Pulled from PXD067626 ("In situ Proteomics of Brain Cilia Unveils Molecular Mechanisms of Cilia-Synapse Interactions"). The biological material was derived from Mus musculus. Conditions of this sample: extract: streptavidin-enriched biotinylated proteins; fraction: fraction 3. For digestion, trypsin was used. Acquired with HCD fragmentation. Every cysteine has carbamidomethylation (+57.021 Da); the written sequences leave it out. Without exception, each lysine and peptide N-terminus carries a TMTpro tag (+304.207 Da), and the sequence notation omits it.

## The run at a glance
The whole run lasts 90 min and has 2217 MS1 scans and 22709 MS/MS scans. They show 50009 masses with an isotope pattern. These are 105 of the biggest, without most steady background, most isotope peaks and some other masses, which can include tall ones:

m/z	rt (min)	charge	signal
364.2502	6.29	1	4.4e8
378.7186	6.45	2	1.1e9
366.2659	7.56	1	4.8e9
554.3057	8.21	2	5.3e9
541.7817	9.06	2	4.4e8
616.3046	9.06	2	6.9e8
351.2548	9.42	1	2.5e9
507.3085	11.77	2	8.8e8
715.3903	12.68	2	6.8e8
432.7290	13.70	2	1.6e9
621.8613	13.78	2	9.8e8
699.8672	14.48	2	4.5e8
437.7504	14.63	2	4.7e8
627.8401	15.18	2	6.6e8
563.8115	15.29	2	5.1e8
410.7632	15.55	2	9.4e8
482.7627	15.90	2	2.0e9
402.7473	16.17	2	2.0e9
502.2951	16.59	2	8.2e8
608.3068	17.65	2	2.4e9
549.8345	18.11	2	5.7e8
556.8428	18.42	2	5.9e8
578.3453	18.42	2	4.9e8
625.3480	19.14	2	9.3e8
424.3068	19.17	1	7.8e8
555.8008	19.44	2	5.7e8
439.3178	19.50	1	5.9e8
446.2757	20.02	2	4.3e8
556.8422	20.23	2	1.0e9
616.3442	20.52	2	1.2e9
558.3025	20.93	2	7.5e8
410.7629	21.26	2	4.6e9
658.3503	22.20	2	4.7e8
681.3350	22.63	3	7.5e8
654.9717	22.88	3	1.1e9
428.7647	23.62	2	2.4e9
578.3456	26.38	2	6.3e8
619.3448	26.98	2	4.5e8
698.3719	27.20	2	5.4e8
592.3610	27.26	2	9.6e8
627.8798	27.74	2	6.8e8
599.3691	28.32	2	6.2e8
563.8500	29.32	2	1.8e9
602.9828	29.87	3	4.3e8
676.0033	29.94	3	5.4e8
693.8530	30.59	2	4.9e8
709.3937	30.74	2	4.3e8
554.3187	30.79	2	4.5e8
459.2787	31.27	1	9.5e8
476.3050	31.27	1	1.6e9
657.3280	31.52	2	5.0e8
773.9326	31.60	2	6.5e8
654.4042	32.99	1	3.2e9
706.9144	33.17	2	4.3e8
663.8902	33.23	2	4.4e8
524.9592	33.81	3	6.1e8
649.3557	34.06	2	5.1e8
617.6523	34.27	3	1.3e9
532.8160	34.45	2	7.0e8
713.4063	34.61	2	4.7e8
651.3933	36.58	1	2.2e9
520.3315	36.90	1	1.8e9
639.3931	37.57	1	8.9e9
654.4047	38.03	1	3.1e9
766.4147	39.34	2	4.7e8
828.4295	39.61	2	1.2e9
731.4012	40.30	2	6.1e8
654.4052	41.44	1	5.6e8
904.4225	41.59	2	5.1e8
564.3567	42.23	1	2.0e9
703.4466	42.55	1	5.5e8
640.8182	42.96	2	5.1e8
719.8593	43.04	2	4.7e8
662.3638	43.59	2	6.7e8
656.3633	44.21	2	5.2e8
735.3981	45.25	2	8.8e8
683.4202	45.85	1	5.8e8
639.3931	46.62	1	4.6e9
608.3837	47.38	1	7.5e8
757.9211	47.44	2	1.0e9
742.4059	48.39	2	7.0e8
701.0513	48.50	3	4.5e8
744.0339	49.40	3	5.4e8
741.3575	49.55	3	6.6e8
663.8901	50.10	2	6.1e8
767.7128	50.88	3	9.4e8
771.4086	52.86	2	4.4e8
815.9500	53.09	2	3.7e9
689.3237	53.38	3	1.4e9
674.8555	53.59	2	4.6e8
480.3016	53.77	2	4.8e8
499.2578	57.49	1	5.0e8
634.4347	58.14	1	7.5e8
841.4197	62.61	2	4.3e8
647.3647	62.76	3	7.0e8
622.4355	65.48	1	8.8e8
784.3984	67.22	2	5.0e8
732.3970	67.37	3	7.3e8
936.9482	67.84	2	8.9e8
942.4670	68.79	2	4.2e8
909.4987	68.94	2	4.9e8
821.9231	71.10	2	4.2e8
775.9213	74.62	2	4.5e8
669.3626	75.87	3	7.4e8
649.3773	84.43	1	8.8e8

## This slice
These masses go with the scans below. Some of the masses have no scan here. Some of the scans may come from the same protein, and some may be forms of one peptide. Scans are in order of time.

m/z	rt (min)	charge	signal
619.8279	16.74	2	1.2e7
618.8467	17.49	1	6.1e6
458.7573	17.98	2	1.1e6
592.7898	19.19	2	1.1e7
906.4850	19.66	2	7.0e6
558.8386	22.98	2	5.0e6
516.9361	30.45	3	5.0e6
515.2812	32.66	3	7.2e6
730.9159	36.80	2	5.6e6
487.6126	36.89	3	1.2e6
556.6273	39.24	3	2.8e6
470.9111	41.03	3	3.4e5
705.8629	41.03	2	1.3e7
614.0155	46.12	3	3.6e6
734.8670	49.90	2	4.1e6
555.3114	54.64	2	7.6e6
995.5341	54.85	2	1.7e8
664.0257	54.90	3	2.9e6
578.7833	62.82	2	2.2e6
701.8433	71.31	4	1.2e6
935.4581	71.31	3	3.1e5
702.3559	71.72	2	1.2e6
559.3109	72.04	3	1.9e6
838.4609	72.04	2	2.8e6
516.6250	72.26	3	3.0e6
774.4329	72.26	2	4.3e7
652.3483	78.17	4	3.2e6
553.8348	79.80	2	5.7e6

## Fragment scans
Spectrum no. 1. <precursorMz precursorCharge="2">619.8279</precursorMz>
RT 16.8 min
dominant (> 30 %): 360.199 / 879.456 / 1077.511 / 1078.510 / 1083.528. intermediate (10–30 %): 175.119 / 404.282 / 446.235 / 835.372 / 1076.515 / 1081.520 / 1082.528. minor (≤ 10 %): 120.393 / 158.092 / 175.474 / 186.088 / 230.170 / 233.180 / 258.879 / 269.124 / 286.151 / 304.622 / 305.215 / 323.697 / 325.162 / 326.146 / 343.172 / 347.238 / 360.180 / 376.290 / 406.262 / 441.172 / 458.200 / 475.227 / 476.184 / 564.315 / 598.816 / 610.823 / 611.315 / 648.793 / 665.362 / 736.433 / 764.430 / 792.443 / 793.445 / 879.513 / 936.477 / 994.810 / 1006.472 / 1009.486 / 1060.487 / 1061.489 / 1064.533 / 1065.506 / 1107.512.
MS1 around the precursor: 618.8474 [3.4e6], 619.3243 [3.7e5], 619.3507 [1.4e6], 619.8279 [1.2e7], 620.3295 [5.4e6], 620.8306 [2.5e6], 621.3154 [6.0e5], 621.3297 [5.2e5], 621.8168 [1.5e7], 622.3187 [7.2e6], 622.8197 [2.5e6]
Leading candidate: VCTVDGQR, probability 0.99
From: Glutaminase kidney isoform, mitochondrial (Gls, D3Z7P3)
Peak annotations: 158.092 (y1-NH3); 175.119 (y1); 186.088 (internal GQ); 286.151 (y2-NH3); 305.215 (tag ion); 343.172 (y3-NH3); 360.199 (y3); 376.290 (a1); 404.282 (b1); 458.200 (y4-NH3); 475.227 (y4); 476.184 (internal CTVD); 564.315 (b2); 610.823 (prec-H2O²⁺); 611.315 (prec-NH3²⁺); 665.362 (b3); 736.433 (a4); 764.430 (b4); 835.372 (y7); 879.456 (b5); 936.477 (b6); 1064.533 (b7)

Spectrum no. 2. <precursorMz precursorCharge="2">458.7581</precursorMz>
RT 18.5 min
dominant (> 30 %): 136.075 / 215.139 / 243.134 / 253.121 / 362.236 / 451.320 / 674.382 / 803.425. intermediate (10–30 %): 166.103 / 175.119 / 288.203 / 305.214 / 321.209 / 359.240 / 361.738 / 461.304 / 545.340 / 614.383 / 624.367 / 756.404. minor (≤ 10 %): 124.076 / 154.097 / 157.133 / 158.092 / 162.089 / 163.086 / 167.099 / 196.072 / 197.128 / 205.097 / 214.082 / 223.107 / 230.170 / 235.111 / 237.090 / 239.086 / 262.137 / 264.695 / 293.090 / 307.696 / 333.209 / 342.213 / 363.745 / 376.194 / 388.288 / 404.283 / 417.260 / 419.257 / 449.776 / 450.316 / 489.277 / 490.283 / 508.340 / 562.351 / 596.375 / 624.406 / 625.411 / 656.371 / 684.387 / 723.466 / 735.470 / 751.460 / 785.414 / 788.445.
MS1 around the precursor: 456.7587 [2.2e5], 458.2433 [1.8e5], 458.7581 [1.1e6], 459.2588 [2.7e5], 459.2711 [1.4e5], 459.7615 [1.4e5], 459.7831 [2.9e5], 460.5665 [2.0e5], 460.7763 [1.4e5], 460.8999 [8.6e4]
Leading candidate: no peptide assigned

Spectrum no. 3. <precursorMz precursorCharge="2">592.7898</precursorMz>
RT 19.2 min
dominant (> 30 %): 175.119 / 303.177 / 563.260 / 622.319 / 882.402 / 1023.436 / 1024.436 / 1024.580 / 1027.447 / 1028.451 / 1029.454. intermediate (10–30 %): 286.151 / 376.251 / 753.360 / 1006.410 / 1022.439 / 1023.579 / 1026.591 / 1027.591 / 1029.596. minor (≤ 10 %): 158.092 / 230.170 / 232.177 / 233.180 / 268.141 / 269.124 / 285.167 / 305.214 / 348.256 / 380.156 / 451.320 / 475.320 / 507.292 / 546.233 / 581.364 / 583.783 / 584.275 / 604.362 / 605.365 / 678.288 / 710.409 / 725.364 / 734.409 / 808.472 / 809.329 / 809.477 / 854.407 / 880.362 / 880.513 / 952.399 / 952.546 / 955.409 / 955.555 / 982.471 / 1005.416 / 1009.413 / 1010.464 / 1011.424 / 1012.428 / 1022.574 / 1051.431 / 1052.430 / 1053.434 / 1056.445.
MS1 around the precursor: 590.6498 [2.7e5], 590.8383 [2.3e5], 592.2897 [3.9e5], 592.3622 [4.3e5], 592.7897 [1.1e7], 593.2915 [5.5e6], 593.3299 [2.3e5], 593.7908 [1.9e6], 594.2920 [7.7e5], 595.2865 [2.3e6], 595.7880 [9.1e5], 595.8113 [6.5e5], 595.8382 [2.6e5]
Leading candidate: AMDMEQR, probability 0.99
From: Glutaminase kidney isoform, mitochondrial (Gls, D3Z7P3)
Peak annotations: 158.092 (y1-NH3); 175.119 (y1); 285.167 (y2-H2O); 286.151 (y2-NH3); 303.177 (y2); 305.214 (tag ion); 348.256 (a1); 376.251 (b1); 507.292 (b2); 546.233 (y4-NH3); 563.260 (y4); 583.783 (prec-H2O²⁺); 584.275 (prec-NH3²⁺); 622.319 (b3); 678.288 (y5); 725.364 (a4); 753.360 (b4); 809.329 (y6); 854.407 (a5); 882.402 (b5); 982.471 (a6); 1010.464 (b6)

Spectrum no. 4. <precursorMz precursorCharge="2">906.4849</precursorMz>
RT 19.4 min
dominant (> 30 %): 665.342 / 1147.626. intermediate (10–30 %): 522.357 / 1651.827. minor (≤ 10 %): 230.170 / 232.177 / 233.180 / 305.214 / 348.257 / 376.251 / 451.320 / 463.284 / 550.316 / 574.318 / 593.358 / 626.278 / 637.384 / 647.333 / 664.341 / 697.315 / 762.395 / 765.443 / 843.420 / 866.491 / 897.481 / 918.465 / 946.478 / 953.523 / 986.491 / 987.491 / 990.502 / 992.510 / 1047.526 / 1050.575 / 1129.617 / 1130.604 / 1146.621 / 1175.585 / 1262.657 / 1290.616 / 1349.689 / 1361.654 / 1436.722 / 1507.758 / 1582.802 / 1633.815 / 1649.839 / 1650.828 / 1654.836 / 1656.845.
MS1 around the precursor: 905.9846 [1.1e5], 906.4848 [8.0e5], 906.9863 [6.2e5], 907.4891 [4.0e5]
Leading candidate: ASSDPPSTQDAK, probability 0.99
From: Calcium/calmodulin-dependent protein kinase type IV (Camk4, P08414)
Peak annotations: 305.214 (tag ion); 348.257 (a1); 376.251 (b1); 451.320 (y1); 463.284 (b2); 522.357 (y2); 550.316 (b3); 574.318 (y8²⁺); 626.278 (internal PPSTQD); 637.384 (y3); 647.333 (b4-H2O); 665.342 (b4); 762.395 (b5); 765.443 (y4); 866.491 (y5); 897.481 (prec-H2O²⁺); 946.478 (b7); 953.523 (y6); 1047.526 (b8); 1050.575 (y7); 1129.617 (y8-H2O); 1130.604 (y8-NH3); 1147.626 (y8); 1175.585 (b9); 1262.657 (y9); 1290.616 (b10); 1349.689 (y10); 1361.654 (b11); 1436.722 (y11)

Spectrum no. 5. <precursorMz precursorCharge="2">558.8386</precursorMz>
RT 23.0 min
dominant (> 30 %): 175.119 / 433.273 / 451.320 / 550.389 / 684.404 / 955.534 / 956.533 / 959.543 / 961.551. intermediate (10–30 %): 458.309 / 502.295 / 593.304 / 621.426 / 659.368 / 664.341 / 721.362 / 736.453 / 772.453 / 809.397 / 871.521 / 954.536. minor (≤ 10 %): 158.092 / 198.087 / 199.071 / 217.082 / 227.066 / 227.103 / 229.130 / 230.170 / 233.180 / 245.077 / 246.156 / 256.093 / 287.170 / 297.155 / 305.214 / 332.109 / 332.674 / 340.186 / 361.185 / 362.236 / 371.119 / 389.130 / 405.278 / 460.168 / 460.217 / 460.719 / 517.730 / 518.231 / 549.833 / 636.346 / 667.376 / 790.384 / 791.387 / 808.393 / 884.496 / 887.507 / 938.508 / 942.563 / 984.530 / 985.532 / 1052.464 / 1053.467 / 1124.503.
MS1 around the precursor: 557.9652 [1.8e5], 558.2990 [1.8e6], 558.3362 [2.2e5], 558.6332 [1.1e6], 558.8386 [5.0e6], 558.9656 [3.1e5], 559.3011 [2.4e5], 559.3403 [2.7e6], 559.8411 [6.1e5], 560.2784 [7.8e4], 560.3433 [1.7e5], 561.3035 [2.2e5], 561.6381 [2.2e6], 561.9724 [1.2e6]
Leading candidate: QPEIVAR, probability 0.90
From: Cholesterol 24-hydroxylase (Cyp46a1, Q9WVK8)
Peak annotations: 158.092 (y1-NH3); 175.119 (y1); 229.130 (y2-NH3); 246.156 (y2); 305.214 (tag ion); 340.186 (internal PEI); 405.278 (a1); 433.273 (b1); 458.309 (y4); 549.833 (prec-H2O²⁺); 659.368 (b3); 667.376 (y6-NH3); 684.404 (y6); 772.453 (b4); 871.521 (b5); 942.563 (b6)

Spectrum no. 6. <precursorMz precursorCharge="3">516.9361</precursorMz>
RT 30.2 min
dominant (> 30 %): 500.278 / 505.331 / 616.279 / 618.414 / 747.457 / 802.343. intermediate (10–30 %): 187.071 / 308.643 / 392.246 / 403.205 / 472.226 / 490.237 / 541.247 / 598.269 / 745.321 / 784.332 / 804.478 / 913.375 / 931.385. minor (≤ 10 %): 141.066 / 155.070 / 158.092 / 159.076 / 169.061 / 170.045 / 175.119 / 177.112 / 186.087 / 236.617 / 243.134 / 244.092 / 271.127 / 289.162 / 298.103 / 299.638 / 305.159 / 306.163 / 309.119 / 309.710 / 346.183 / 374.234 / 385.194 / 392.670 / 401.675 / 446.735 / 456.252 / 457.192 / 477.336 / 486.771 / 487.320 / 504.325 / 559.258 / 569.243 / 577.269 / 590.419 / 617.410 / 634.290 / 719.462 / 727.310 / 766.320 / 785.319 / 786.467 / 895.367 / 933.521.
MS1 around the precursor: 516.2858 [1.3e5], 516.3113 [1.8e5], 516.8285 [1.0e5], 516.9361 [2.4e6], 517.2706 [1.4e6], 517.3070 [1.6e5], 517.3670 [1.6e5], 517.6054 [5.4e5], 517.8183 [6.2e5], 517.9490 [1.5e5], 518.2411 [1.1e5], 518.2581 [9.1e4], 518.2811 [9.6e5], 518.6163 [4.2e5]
Leading candidate: none found

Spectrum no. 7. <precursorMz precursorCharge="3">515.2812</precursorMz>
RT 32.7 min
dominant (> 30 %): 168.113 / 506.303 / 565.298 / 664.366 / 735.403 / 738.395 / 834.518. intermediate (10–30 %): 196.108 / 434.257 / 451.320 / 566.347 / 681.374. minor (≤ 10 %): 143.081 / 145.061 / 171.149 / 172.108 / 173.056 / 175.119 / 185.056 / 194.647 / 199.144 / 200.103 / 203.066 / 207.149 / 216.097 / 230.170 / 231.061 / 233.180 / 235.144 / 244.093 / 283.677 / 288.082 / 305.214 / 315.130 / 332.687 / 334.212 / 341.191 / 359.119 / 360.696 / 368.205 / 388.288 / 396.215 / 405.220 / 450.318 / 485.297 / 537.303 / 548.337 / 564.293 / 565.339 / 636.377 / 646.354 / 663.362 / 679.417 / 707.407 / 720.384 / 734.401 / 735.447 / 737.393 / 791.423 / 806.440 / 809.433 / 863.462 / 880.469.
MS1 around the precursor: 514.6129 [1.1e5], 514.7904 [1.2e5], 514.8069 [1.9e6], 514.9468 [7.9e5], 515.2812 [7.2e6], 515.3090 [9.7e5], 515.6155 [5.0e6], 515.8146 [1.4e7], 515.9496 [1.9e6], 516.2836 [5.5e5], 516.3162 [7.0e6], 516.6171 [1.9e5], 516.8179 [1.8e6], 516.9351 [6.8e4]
Leading candidate: EMVAAGDN[+0.9840]K, probability 0.99
From: Glutaminase kidney isoform, mitochondrial (Gls, D3Z7P3)
Peak annotations: 143.081 (internal AA); 145.061 (internal GD-CO); 173.056 (internal GD); 200.103 (internal AAG); 203.066 (internal DN[+0.9840]-CO); 231.061 (internal DN[+0.9840]); 244.093 (internal AGD); 283.677 (y2²⁺); 288.082 (internal GDN[+0.9840]); 305.214 (tag ion); 315.130 (internal AAGD); 341.191 (y3²⁺); 359.119 (internal AGDN[+0.9840]); 360.696 (y4-H2O²⁺); 396.215 (y5-H2O²⁺); 405.220 (y5²⁺); 434.257 (b1); 451.320 (y1); 537.303 (a2); 548.337 (y2-H2O); 565.298 (b2); 566.347 (y2); 636.377 (a3); 646.354 (b3-H2O); 663.362 (y3-H2O); 664.366 (b3); 681.374 (y3); 707.407 (a4); 720.384 (y4-H2O); 735.403 (b4); 738.395 (y4); 791.423 (y5-H2O); 806.440 (b5); 809.433 (y5); 863.462 (b6); 880.469 (y6)

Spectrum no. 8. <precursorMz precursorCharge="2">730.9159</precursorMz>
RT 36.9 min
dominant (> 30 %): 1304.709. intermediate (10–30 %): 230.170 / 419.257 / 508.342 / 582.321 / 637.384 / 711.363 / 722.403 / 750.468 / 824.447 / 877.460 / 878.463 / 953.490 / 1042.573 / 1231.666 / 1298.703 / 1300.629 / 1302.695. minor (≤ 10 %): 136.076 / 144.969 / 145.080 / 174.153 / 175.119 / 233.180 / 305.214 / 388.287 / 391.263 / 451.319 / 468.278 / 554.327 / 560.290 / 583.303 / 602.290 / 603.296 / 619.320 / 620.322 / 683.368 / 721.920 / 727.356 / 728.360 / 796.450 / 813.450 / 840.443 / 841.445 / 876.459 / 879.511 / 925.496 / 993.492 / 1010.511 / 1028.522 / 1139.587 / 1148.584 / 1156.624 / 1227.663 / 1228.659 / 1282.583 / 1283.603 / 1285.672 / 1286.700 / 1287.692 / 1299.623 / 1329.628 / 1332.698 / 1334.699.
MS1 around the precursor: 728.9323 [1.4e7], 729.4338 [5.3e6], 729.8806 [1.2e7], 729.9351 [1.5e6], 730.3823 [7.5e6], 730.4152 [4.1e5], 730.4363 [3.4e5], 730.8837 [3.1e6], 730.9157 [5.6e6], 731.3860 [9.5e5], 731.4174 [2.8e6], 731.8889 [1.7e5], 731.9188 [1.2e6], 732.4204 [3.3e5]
Leading candidate: NYELEGK, probability 0.99
From: Keratin, type I cytoskeletal 10 (KRT10, P13645, Homo sapiens) (or a close relative), a common contaminant
Peak annotations: 136.076 (Imm-Y); 305.214 (tag ion); 391.263 (a1); 419.257 (b1); 451.319 (y1); 508.342 (y2); 554.327 (a2); 582.321 (b2); 637.384 (y3); 683.368 (a3); 711.363 (b3); 722.403 (prec-NH3²⁺); 750.468 (y4); 796.450 (a4); 824.447 (b4); 879.511 (y5); 925.496 (a5); 953.490 (b5); 993.492 (b6-NH3); 1010.511 (b6); 1042.573 (y6)

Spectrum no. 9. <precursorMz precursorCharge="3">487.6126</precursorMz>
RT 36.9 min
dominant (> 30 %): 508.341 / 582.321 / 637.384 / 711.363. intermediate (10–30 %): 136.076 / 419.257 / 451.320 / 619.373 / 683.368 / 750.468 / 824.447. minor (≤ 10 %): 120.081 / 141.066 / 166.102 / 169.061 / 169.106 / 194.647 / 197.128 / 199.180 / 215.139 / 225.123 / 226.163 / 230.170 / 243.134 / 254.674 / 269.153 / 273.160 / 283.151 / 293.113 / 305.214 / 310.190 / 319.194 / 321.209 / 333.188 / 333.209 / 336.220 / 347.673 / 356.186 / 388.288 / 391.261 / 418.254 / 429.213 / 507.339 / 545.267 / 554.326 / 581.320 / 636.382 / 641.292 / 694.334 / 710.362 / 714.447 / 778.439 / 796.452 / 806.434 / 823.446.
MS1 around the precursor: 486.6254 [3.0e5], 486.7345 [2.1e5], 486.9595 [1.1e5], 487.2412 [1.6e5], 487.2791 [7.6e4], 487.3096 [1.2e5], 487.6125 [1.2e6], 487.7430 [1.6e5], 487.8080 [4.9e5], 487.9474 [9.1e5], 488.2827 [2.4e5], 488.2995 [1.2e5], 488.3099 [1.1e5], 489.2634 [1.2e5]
The same neutral mass as scan 8, at another charge and at about the same time. Shared peaks include that scan's b1, b2, b3, b4, y1, y2, y3 and y4.
Leading candidate: NYELEGK, probability 0.99
From: Keratin, type I cytoskeletal 10 (KRT10, P13645, Homo sapiens) (or a close relative), a common contaminant
Peak annotations: 136.076 (Imm-Y); 215.139 (internal EL-CO); 225.123 (internal EL-H2O); 226.163 (y1²⁺); 243.134 (internal EL); 254.674 (y2²⁺); 293.113 (internal YE); 305.214 (tag ion); 310.190 (y3-H2O²⁺); 319.194 (y3²⁺); 391.261 (a1); 419.257 (b1); 451.320 (y1); 508.341 (y2); 554.326 (a2); 582.321 (b2); 619.373 (y3-H2O); 637.384 (y3); 683.368 (a3); 694.334 (b3-NH3); 711.363 (b3); 750.468 (y4); 796.452 (a4); 806.434 (b4-H2O); 824.447 (b4)

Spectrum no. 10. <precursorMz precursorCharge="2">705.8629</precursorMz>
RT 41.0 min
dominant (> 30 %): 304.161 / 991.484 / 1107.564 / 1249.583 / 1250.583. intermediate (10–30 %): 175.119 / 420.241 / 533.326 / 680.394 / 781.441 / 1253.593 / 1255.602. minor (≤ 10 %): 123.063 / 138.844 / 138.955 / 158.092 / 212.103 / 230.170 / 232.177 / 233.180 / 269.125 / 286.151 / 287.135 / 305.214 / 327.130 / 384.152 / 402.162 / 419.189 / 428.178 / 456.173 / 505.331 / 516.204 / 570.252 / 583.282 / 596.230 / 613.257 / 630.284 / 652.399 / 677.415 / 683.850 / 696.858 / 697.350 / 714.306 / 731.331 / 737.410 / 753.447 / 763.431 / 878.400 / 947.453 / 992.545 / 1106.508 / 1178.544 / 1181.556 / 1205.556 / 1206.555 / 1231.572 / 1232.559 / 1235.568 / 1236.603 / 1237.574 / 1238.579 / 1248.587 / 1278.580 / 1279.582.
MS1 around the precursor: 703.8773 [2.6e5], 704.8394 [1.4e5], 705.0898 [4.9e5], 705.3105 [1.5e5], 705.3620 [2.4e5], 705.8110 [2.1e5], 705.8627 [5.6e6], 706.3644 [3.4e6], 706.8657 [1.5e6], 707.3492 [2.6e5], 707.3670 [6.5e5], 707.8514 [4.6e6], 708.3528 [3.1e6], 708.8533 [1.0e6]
Leading candidate: DIFTPNDER, probability 0.99
From: Exocyst complex component 1 (Exoc1, Q8R3S6)
Peak annotations: 158.092 (y1-NH3); 175.119 (y1); 212.103 (internal PN); 286.151 (y2-H2O); 287.135 (y2-NH3); 304.161 (y2); 305.214 (tag ion); 327.130 (internal PND); 402.162 (y3-NH3); 419.189 (y3); 420.241 (b1); 428.178 (internal TPND); 456.173 (internal PNDE); 505.331 (a2); 516.204 (y4-NH3); 533.326 (b2); 613.257 (y5-NH3); 630.284 (y5); 652.399 (a3); 680.394 (b3); 696.858 (prec-H2O²⁺); 697.350 (prec-NH3²⁺); 714.306 (y6-NH3); 731.331 (y6); 753.447 (a4); 763.431 (b4-H2O); 781.441 (b4); 878.400 (y7); 991.484 (y8); 992.545 (b6); 1107.564 (b7); 1236.603 (b8)

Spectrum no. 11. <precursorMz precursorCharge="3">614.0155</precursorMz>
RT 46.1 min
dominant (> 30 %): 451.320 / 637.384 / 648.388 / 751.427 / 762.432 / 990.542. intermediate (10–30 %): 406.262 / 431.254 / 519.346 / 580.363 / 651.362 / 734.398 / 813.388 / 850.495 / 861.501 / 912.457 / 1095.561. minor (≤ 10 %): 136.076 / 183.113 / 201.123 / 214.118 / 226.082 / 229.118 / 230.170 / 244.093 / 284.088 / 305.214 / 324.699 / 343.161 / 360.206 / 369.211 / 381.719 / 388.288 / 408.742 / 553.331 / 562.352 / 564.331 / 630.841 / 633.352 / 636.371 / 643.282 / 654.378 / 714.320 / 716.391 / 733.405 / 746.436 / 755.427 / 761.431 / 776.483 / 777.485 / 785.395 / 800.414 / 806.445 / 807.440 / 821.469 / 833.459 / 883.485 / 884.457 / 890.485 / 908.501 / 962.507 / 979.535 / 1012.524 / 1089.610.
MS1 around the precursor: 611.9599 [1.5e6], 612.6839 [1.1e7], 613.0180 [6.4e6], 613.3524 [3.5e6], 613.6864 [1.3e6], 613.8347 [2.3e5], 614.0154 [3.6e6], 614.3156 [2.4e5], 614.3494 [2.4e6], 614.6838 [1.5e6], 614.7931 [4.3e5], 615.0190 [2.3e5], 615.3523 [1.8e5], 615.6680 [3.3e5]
Leading candidate: TLENVEVNGEK, probability 0.99
From: Peptidyl-prolyl cis-trans isomerase D (Ppid, Q9CR16)
Peak annotations: 201.123 (internal VE-CO); 214.118 (internal NV); 226.082 (internal EN-H2O); 229.118 (internal VE); 244.093 (internal EN); 305.214 (tag ion); 343.161 (internal ENV); 406.262 (b1); 451.320 (y1); 519.346 (b2); 562.352 (y2-H2O); 580.363 (y2); 637.384 (y3); 648.388 (b3); 734.398 (y4-NH3); 751.427 (y4); 762.432 (b4); 850.495 (y5); 861.501 (b5); 962.507 (y6-NH3); 979.535 (y6); 990.542 (b6); 1089.610 (b7)

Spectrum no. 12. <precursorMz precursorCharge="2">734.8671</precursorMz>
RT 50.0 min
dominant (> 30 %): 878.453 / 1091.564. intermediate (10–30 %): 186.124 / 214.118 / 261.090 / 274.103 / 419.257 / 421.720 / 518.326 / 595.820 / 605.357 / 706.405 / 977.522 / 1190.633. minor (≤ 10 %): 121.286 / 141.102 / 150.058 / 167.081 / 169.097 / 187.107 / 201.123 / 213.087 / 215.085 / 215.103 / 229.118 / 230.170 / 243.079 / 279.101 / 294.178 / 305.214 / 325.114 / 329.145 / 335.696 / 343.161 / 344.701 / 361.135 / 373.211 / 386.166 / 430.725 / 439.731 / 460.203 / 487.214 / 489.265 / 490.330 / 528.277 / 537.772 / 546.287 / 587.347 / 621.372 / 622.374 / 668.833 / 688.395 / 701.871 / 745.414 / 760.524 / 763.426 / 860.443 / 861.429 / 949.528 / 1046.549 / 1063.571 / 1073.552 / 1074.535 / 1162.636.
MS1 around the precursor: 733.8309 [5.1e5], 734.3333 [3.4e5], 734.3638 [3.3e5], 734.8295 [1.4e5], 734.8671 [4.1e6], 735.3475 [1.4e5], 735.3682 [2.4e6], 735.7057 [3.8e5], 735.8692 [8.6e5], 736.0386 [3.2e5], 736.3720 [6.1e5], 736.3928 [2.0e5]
Leading candidate: NVSTGDVNVEM, probability 0.99
From: Keratin, type I cytoskeletal 10 (KRT10, P13645, Homo sapiens) (or a close relative), a common contaminant
Peak annotations: 150.058 (y1); 169.097 (internal VS-H2O); 186.124 (internal VN-CO); 187.107 (internal VS); 201.123 (internal VE-CO); 214.118 (internal VN); 215.103 (internal DV); 229.118 (internal VE); 261.090 (y2-H2O); 274.103 (internal TGD); 279.101 (y2); 305.214 (tag ion); 329.145 (internal DVN); 343.161 (internal NVE); 361.135 (internal STGD); 386.166 (internal GDVN); 419.257 (b1); 490.330 (a2); 518.326 (b2); 587.347 (b3-H2O); 605.357 (b3); 688.395 (b4-H2O); 706.405 (b4); 745.414 (b5-H2O); 763.426 (b5); 860.443 (b6-H2O); 861.429 (b6-NH3); 878.453 (b6); 949.528 (a7); 977.522 (b7); 1063.571 (a8); 1073.552 (b8-H2O); 1074.535 (b8-NH3); 1091.564 (b8); 1162.636 (a9); 1190.633 (b9)

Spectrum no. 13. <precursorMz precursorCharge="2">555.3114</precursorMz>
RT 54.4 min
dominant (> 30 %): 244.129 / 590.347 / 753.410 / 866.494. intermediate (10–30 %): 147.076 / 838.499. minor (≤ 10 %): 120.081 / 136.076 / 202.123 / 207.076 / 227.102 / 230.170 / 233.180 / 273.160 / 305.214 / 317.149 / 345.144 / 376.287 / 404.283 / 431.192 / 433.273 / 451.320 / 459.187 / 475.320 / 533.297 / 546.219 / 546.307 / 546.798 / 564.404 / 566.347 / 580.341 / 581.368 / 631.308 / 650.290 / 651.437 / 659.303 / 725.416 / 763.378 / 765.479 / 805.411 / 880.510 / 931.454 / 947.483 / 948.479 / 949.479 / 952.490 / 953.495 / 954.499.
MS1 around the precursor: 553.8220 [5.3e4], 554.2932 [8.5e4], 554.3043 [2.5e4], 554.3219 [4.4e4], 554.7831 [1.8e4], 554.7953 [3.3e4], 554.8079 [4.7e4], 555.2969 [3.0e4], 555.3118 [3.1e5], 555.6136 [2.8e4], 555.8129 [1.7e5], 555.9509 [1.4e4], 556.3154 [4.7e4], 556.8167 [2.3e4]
Leading candidate: VADYIPQ, probability 0.98
From: Glutaminase kidney isoform, mitochondrial (Gls, D3Z7P3)
Peak annotations: 136.076 (Imm-Y); 147.076 (y1); 227.102 (y2-NH3); 244.129 (y2); 305.214 (tag ion); 376.287 (a1); 404.283 (b1); 475.320 (b2); 546.307 (prec-H2O²⁺); 546.798 (prec-NH3²⁺); 590.347 (b3); 725.416 (a4); 753.410 (b4); 838.499 (a5); 866.494 (b5)

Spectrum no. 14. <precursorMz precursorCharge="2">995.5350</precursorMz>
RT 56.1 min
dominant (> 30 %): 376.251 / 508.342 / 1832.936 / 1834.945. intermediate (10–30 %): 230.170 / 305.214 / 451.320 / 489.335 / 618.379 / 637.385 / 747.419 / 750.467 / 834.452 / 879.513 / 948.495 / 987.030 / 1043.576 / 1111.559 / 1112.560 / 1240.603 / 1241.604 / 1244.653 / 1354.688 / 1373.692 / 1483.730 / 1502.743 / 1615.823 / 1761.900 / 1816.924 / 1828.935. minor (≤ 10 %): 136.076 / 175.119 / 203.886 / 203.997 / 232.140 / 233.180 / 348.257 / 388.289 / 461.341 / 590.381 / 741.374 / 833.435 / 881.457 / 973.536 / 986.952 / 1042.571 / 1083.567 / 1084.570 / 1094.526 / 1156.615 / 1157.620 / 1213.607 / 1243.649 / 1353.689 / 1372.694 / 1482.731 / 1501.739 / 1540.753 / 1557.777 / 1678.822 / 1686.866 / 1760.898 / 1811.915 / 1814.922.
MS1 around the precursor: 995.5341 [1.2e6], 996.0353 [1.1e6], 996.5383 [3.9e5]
Relative to scan 8, this peptide measures about 529.24 Da heavier. The peaks in common include that scan's y1, y2, y3, y4, y5 and y6. Shifted by that mass: scan 8's b1 to 948.495 (b6 here), b2 to 1111.559 (b7 here), b3 to 1240.603 (b8 here), b4 to 1353.689 (b9 here), b5 to 1482.731 (b10 here).
Leading candidate: ALEESNYELEGK, probability 0.99
From: Keratin, type I cytoskeletal 10 (KRT10, P13645, Homo sapiens) (or a close relative), a common contaminant
Peak annotations: 136.076 (Imm-Y); 305.214 (tag ion); 348.257 (a1); 376.251 (b1); 451.320 (y1); 461.341 (a2); 489.335 (b2); 508.342 (y2); 590.381 (a3); 618.379 (b3); 637.385 (y3); 747.419 (b4); 750.467 (y4); 834.452 (b5); 879.513 (y5); 948.495 (b6); 987.030 (prec-NH3²⁺); 1042.571 (y6); 1043.576 (y6 M+1); 1083.567 (a7); 1094.526 (b7-NH3); 1111.559 (b7); 1156.615 (y7); 1157.620 (y7 M+1); 1240.603 (b8); 1243.649 (y8); 1353.689 (b9); 1354.688 (y9-H2O); 1372.694 (y9); 1482.731 (b10); 1483.730 (y10-H2O); 1501.739 (y10)

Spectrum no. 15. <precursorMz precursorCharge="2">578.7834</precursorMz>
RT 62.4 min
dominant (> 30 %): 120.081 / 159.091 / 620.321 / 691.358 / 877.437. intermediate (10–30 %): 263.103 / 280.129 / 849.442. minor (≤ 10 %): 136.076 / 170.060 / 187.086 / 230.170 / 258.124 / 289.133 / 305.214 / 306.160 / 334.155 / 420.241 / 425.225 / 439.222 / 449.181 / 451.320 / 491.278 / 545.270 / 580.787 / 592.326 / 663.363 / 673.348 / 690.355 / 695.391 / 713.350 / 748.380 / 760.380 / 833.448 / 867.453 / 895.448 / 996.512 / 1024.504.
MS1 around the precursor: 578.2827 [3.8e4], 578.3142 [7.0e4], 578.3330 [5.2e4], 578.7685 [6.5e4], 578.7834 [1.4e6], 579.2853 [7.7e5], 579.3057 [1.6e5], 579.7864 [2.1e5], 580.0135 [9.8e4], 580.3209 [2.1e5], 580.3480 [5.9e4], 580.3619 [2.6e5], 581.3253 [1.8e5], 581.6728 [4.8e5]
Leading candidate: DAEAWFN, probability 0.99
From: Keratin, type I cytoskeletal 10 (KRT10, P13645, Homo sapiens) (or a close relative), a common contaminant
Peak annotations: 120.081 (Imm-F); 159.091 (Imm-W); 258.124 (internal AW); 263.103 (y2-NH3); 280.129 (y2); 305.214 (tag ion); 306.160 (internal WF-CO); 334.155 (internal WF); 420.241 (b1); 449.181 (y3-NH3); 491.278 (b2); 592.326 (a3); 620.321 (b3); 663.363 (a4); 673.348 (b4-H2O); 691.358 (b4); 849.442 (a5); 877.437 (b5); 996.512 (a6); 1024.504 (b6)

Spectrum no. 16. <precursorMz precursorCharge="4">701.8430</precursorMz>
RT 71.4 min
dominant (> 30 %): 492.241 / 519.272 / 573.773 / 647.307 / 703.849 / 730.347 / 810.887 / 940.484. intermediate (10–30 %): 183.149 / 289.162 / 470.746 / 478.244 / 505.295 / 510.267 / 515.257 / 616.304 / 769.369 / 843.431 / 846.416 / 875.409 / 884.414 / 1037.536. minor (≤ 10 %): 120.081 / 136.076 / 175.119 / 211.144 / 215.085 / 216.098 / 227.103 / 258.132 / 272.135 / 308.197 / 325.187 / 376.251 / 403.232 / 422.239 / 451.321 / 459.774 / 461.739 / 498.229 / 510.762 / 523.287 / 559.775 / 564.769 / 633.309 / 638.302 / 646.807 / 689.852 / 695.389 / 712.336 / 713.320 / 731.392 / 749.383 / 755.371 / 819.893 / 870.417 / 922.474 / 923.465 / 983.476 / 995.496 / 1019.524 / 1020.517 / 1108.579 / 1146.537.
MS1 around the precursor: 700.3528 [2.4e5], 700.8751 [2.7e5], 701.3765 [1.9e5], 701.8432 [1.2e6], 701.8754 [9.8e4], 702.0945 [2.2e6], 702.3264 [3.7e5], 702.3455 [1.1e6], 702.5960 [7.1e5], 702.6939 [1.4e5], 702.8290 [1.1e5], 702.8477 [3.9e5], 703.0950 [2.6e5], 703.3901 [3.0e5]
Leading candidate: AEPEDHYFLMTEPPLNTPENR, probability 0.99
From: Actin-related protein 3B (Actr3b, Q641P0)
Peak annotations: 120.081 (Imm-F); 136.076 (Imm-Y); 175.119 (y1); 183.149 (internal PL-CO); 211.144 (internal PL); 216.098 (internal NT); 227.103 (internal EP); 258.132 (y4²⁺); 272.135 (y2-NH3); 289.162 (y2); 308.197 (internal PPL); 325.187 (internal PLN); 376.251 (b1); 422.239 (internal PPLN); 461.739 (y8-H2O²⁺); 470.746 (y8²⁺); 492.241 (b6²⁺); 498.229 (y4-NH3); 505.295 (b2); 510.267 (y9-H2O²⁺); 510.762 (y9-NH3²⁺); 515.257 (y4); 519.272 (y9²⁺); 523.287 (internal PPLNT); 564.769 (b7-H2O²⁺); 573.773 (b7²⁺); 616.304 (y5); 638.302 (b8-H2O²⁺); 647.307 (b8²⁺); 703.849 (b9²⁺); 712.336 (y6-H2O); 713.320 (y6-NH3); 730.347 (y6); 731.392 (b4); 769.369 (b10²⁺); 810.887 (b11-H2O²⁺); 819.893 (b11²⁺); 843.431 (y7); 846.416 (b5); 875.409 (b12-H2O²⁺); 884.414 (b12²⁺); 922.474 (y8-H2O); 923.465 (y8-NH3); 940.484 (y8); 983.476 (b6); 1019.524 (y9-H2O); 1020.517 (y9-NH3); 1037.536 (y9); 1146.537 (b7)

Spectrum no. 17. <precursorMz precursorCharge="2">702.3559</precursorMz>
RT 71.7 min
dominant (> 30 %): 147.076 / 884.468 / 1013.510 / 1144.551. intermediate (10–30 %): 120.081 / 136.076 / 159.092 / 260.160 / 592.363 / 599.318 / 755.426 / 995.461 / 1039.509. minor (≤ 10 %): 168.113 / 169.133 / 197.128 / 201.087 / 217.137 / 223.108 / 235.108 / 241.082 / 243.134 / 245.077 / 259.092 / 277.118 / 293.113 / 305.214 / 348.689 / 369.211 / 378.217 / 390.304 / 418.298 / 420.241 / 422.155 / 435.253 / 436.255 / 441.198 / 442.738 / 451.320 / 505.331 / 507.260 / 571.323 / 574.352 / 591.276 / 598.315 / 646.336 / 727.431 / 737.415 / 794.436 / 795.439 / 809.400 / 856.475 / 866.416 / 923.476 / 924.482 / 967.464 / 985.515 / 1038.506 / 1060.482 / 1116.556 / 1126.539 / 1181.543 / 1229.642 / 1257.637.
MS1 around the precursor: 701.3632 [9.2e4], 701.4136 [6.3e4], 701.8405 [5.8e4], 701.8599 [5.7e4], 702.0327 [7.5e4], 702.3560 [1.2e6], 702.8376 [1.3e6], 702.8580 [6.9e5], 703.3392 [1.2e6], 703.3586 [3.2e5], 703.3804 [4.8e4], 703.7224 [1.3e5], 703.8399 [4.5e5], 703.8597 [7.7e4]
Leading candidate: LSSYEEMLQ, probability 0.99
From: Exocyst complex component 1 (Exoc1, Q8R3S6)
Peak annotations: 136.076 (Imm-Y); 147.076 (y1); 241.082 (internal EE-H2O); 243.134 (y2-NH3); 259.092 (internal EE); 260.160 (y2); 293.113 (internal YE); 305.214 (tag ion); 390.304 (a1); 418.298 (b1); 422.155 (internal YEE); 505.331 (b2); 574.352 (b3-H2O); 592.363 (b3); 727.431 (a4); 737.415 (b4-H2O); 755.426 (b4); 856.475 (a5); 884.468 (b5); 985.515 (a6); 1013.510 (b6); 1116.556 (a7); 1126.539 (b7-H2O); 1144.551 (b7); 1229.642 (a8); 1257.637 (b8)

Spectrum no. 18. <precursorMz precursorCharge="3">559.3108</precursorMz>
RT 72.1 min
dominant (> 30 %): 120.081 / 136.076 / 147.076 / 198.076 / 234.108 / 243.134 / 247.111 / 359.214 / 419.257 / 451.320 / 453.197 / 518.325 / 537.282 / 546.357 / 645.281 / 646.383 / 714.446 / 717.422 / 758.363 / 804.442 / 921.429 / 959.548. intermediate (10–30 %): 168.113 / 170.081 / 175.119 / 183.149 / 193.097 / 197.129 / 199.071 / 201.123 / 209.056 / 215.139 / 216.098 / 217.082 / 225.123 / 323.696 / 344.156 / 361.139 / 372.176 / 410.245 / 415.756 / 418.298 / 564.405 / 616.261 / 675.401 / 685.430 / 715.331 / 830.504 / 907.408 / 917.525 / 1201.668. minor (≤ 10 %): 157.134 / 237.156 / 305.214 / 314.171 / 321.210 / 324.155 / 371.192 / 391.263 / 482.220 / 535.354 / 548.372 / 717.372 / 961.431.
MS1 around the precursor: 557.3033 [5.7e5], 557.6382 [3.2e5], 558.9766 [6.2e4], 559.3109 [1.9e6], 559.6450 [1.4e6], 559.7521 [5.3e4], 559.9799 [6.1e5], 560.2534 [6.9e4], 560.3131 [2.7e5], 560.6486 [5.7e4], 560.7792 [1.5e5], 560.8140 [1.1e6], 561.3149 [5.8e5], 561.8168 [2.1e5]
Leading candidate: NVQALEIELQSQ, probability 0.99
From: Keratin, type I cytoskeletal 10 (KRT10, P13645, Homo sapiens) (or a close relative), a common contaminant
Peak annotations: 147.076 (y1); 216.098 (y2-H2O); 217.082 (y2-NH3); 234.108 (y2); 305.214 (tag ion); 314.171 (internal ALE); 344.156 (y3-H2O); 371.192 (internal ELQ); 372.176 (internal EIE); 391.263 (a1); 419.257 (b1); 518.325 (b2); 646.383 (b3); 717.372 (y6); 717.422 (b4); 830.504 (b5); 959.548 (b6); 1201.668 (b8)

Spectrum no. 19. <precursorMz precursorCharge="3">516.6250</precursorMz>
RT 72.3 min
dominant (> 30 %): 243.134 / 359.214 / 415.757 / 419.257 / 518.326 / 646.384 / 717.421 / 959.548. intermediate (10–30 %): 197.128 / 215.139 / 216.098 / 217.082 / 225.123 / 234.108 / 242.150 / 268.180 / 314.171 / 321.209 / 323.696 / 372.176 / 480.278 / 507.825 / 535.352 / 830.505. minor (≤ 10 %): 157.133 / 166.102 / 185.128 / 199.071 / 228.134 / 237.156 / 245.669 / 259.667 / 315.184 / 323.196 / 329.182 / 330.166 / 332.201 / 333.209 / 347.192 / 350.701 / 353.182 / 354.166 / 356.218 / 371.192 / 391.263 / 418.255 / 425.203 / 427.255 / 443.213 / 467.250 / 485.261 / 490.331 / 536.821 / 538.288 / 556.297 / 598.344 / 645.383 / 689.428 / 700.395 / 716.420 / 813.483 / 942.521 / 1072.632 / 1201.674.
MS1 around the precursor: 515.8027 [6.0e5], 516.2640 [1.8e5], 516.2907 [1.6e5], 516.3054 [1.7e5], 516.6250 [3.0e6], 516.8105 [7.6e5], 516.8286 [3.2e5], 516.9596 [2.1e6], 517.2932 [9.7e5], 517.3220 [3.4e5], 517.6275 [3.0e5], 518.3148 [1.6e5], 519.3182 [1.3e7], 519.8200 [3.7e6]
Relative to scan 18, this peptide measures about 128.06 Da lighter. Recurring here: scan 18's b1, b2, b3, b4, b5, b6 and b8.
Leading candidate: NVQALEIELQS, probability 0.99
From: Keratin, type I cytoskeletal 10 (KRT10, P13645, Homo sapiens) (or a close relative), a common contaminant
Peak annotations: 157.133 (internal AL-CO); 185.128 (internal AL); 215.139 (internal LE-CO); 216.098 (y2-H2O); 217.082 (y2-NH3); 225.123 (internal LE-H2O); 228.134 (internal VQ); 234.108 (y2); 242.150 (internal LQ); 243.134 (internal LE); 314.171 (internal ALE); 329.182 (y3-H2O); 330.166 (y3-NH3); 347.192 (y3); 353.182 (internal ELQ-H2O); 354.166 (internal EIE-H2O); 356.218 (internal LEI); 371.192 (internal ELQ); 372.176 (internal EIE); 391.263 (a1); 419.257 (b1); 427.255 (internal ALEI); 485.261 (internal LEIE); 490.331 (a2); 518.326 (b2); 646.384 (b3); 689.428 (a4); 700.395 (b4-NH3); 717.421 (b4); 813.483 (b5-NH3); 830.505 (b5); 942.521 (b6-NH3); 959.548 (b6); 1072.632 (b7); 1201.674 (b8)

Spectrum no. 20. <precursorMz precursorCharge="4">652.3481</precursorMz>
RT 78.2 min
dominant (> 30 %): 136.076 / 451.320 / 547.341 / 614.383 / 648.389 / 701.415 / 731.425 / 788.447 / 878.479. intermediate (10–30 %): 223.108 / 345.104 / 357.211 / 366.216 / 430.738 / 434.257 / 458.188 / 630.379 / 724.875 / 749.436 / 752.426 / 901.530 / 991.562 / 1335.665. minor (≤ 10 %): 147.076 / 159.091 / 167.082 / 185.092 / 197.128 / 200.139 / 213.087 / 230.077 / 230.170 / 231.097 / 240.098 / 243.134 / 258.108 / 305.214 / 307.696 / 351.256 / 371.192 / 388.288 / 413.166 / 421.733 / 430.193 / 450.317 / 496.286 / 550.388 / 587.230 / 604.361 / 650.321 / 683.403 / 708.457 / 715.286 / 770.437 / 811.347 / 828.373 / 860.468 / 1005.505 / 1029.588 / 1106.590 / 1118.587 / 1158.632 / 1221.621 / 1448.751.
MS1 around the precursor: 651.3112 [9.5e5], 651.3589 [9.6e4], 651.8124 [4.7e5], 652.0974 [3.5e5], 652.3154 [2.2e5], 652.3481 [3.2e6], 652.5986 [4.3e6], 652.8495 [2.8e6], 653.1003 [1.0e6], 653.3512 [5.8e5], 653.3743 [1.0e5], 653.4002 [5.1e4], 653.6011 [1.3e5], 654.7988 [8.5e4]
Leading candidate: ELTTEIDN[+0.9840]NIEQISSYK, probability 0.85 or ELTTEIDNN[+0.9840]IEQISSYK, probability 0.10
From: Keratin, type I cytoskeletal 10 (KRT10, P13645, Homo sapiens) (or a close relative), a common contaminant
Peak annotations, taking the likeliest candidate: 136.076 (Imm-Y); 213.087 (internal TE-H2O); 230.077 (internal N[+0.9840]N); 231.097 (internal TE); 240.098 (internal EQ-H2O); 243.134 (internal EI); 258.108 (internal EQ); 305.214 (tag ion); 307.696 (y2²⁺); 345.104 (internal DN[+0.9840]N); 371.192 (internal IEQ); 434.257 (b1); 451.320 (y1); 458.188 (internal IDN[+0.9840]N); 547.341 (b2); 614.383 (y2); 630.379 (b3-H2O); 648.389 (b3); 683.403 (y3-H2O); 701.415 (y3); 731.425 (b4-H2O); 749.436 (b4); 770.437 (y4-H2O); 788.447 (y4); 860.468 (b5-H2O); 878.479 (b5); 901.530 (y5); 991.562 (b6); 1029.588 (y6); 1106.590 (b7); 1158.632 (y7); 1221.621 (b8); 1335.665 (b9); 1448.751 (b10)

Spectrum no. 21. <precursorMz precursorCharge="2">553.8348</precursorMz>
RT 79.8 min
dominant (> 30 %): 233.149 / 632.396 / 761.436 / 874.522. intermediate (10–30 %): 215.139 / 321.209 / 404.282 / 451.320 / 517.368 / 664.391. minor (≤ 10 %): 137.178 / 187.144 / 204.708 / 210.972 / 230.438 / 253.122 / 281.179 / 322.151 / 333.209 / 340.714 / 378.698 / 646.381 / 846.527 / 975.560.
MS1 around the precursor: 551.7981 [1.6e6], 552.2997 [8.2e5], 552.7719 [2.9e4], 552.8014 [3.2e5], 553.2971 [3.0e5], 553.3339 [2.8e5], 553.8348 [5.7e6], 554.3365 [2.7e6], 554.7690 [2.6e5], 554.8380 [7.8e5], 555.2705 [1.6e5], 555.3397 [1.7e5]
Leading candidate: VLDELTL, probability 0.85 or VLDEITL, probability 0.15
From: Keratin, type I cytoskeletal 10 (KRT10, P13645, Homo sapiens) (or a close relative), a common contaminant
Peak annotations, taking the likeliest candidate: 215.139 (y2-H2O); 233.149 (y2); 404.282 (b1); 517.368 (b2); 632.396 (b3); 761.436 (b4); 846.527 (a5); 874.522 (b5); 975.560 (b6)

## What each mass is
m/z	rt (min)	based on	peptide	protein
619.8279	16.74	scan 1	VCTVDGQR	Gls
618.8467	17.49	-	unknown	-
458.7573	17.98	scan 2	unknown	-
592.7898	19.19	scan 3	AMDMEQR	Gls
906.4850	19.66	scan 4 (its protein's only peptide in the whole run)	ASSDPPSTQDAK	Camk4 (rests on one peptide)
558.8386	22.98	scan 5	QPEIVAR	Cyp46a1
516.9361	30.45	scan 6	unknown	-
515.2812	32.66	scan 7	EMVAAGDN[+0.9840]K	Gls
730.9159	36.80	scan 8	NYELEGK	KRT10 of Homo sapiens (or a close relative), a contaminant
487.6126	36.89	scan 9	NYELEGK	KRT10 of Homo sapiens (or a close relative), a contaminant
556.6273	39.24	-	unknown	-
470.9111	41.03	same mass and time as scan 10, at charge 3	DIFTPNDER	Exoc1
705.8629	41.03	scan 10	DIFTPNDER	Exoc1
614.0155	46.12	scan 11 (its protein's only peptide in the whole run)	TLENVEVNGEK	Ppid (rests on one peptide)
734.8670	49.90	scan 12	NVSTGDVNVEM	KRT10 of Homo sapiens (or a close relative), a contaminant
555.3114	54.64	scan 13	VADYIPQ	Gls
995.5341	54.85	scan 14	ALEESNYELEGK	KRT10 of Homo sapiens (or a close relative), a contaminant
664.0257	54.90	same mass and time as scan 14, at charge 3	ALEESNYELEGK	KRT10 of Homo sapiens (or a close relative), a contaminant
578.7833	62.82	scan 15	DAEAWFN	KRT10 of Homo sapiens (or a close relative), a contaminant
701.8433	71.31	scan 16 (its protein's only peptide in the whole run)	AEPEDHYFLMTEPPLNTPENR	Actr3b (rests on one peptide)
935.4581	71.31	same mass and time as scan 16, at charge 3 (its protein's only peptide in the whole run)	AEPEDHYFLMTEPPLNTPENR	Actr3b (rests on one peptide)
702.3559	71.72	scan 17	LSSYEEMLQ	Exoc1
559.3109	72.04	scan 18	NVQALEIELQSQ	KRT10 of Homo sapiens (or a close relative), a contaminant
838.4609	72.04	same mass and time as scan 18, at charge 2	NVQALEIELQSQ	KRT10 of Homo sapiens (or a close relative), a contaminant
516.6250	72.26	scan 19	NVQALEIELQS	KRT10 of Homo sapiens (or a close relative), a contaminant
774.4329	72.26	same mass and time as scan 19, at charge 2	NVQALEIELQS	KRT10 of Homo sapiens (or a close relative), a contaminant
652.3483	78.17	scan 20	ELTTEIDN[+0.9840]NIEQISSYK (site uncertain)	KRT10 of Homo sapiens (or a close relative), a contaminant
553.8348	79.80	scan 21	VLDELTL	KRT10 of Homo sapiens (or a close relative), a contaminant

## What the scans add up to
- Scans 1, 3, 7 and 13: 4 peptides of Glutaminase kidney isoform, mitochondrial (Gls, D3Z7P3). These scans cover residues 127-135, 251-257, 270-277 and 581-587 of its 674 residues.
- Scans 8, 9, 12, 14, 15, 18, 19, 20 and 21: 8 peptides of Keratin, type I cytoskeletal 10 (KRT10, P13645, Homo sapiens), a common contaminant. These scans cover residues 166-177, 258-264, 296-306, 335-341, 346-362 and 371-382 of its 584 residues. 1 of the peptides could also come from a close relative.
- Scans 10 and 17: 2 peptides of Exocyst complex component 1 (Exoc1, Q8R3S6). These scans cover residues 11-19 and 235-243 of its 894 residues.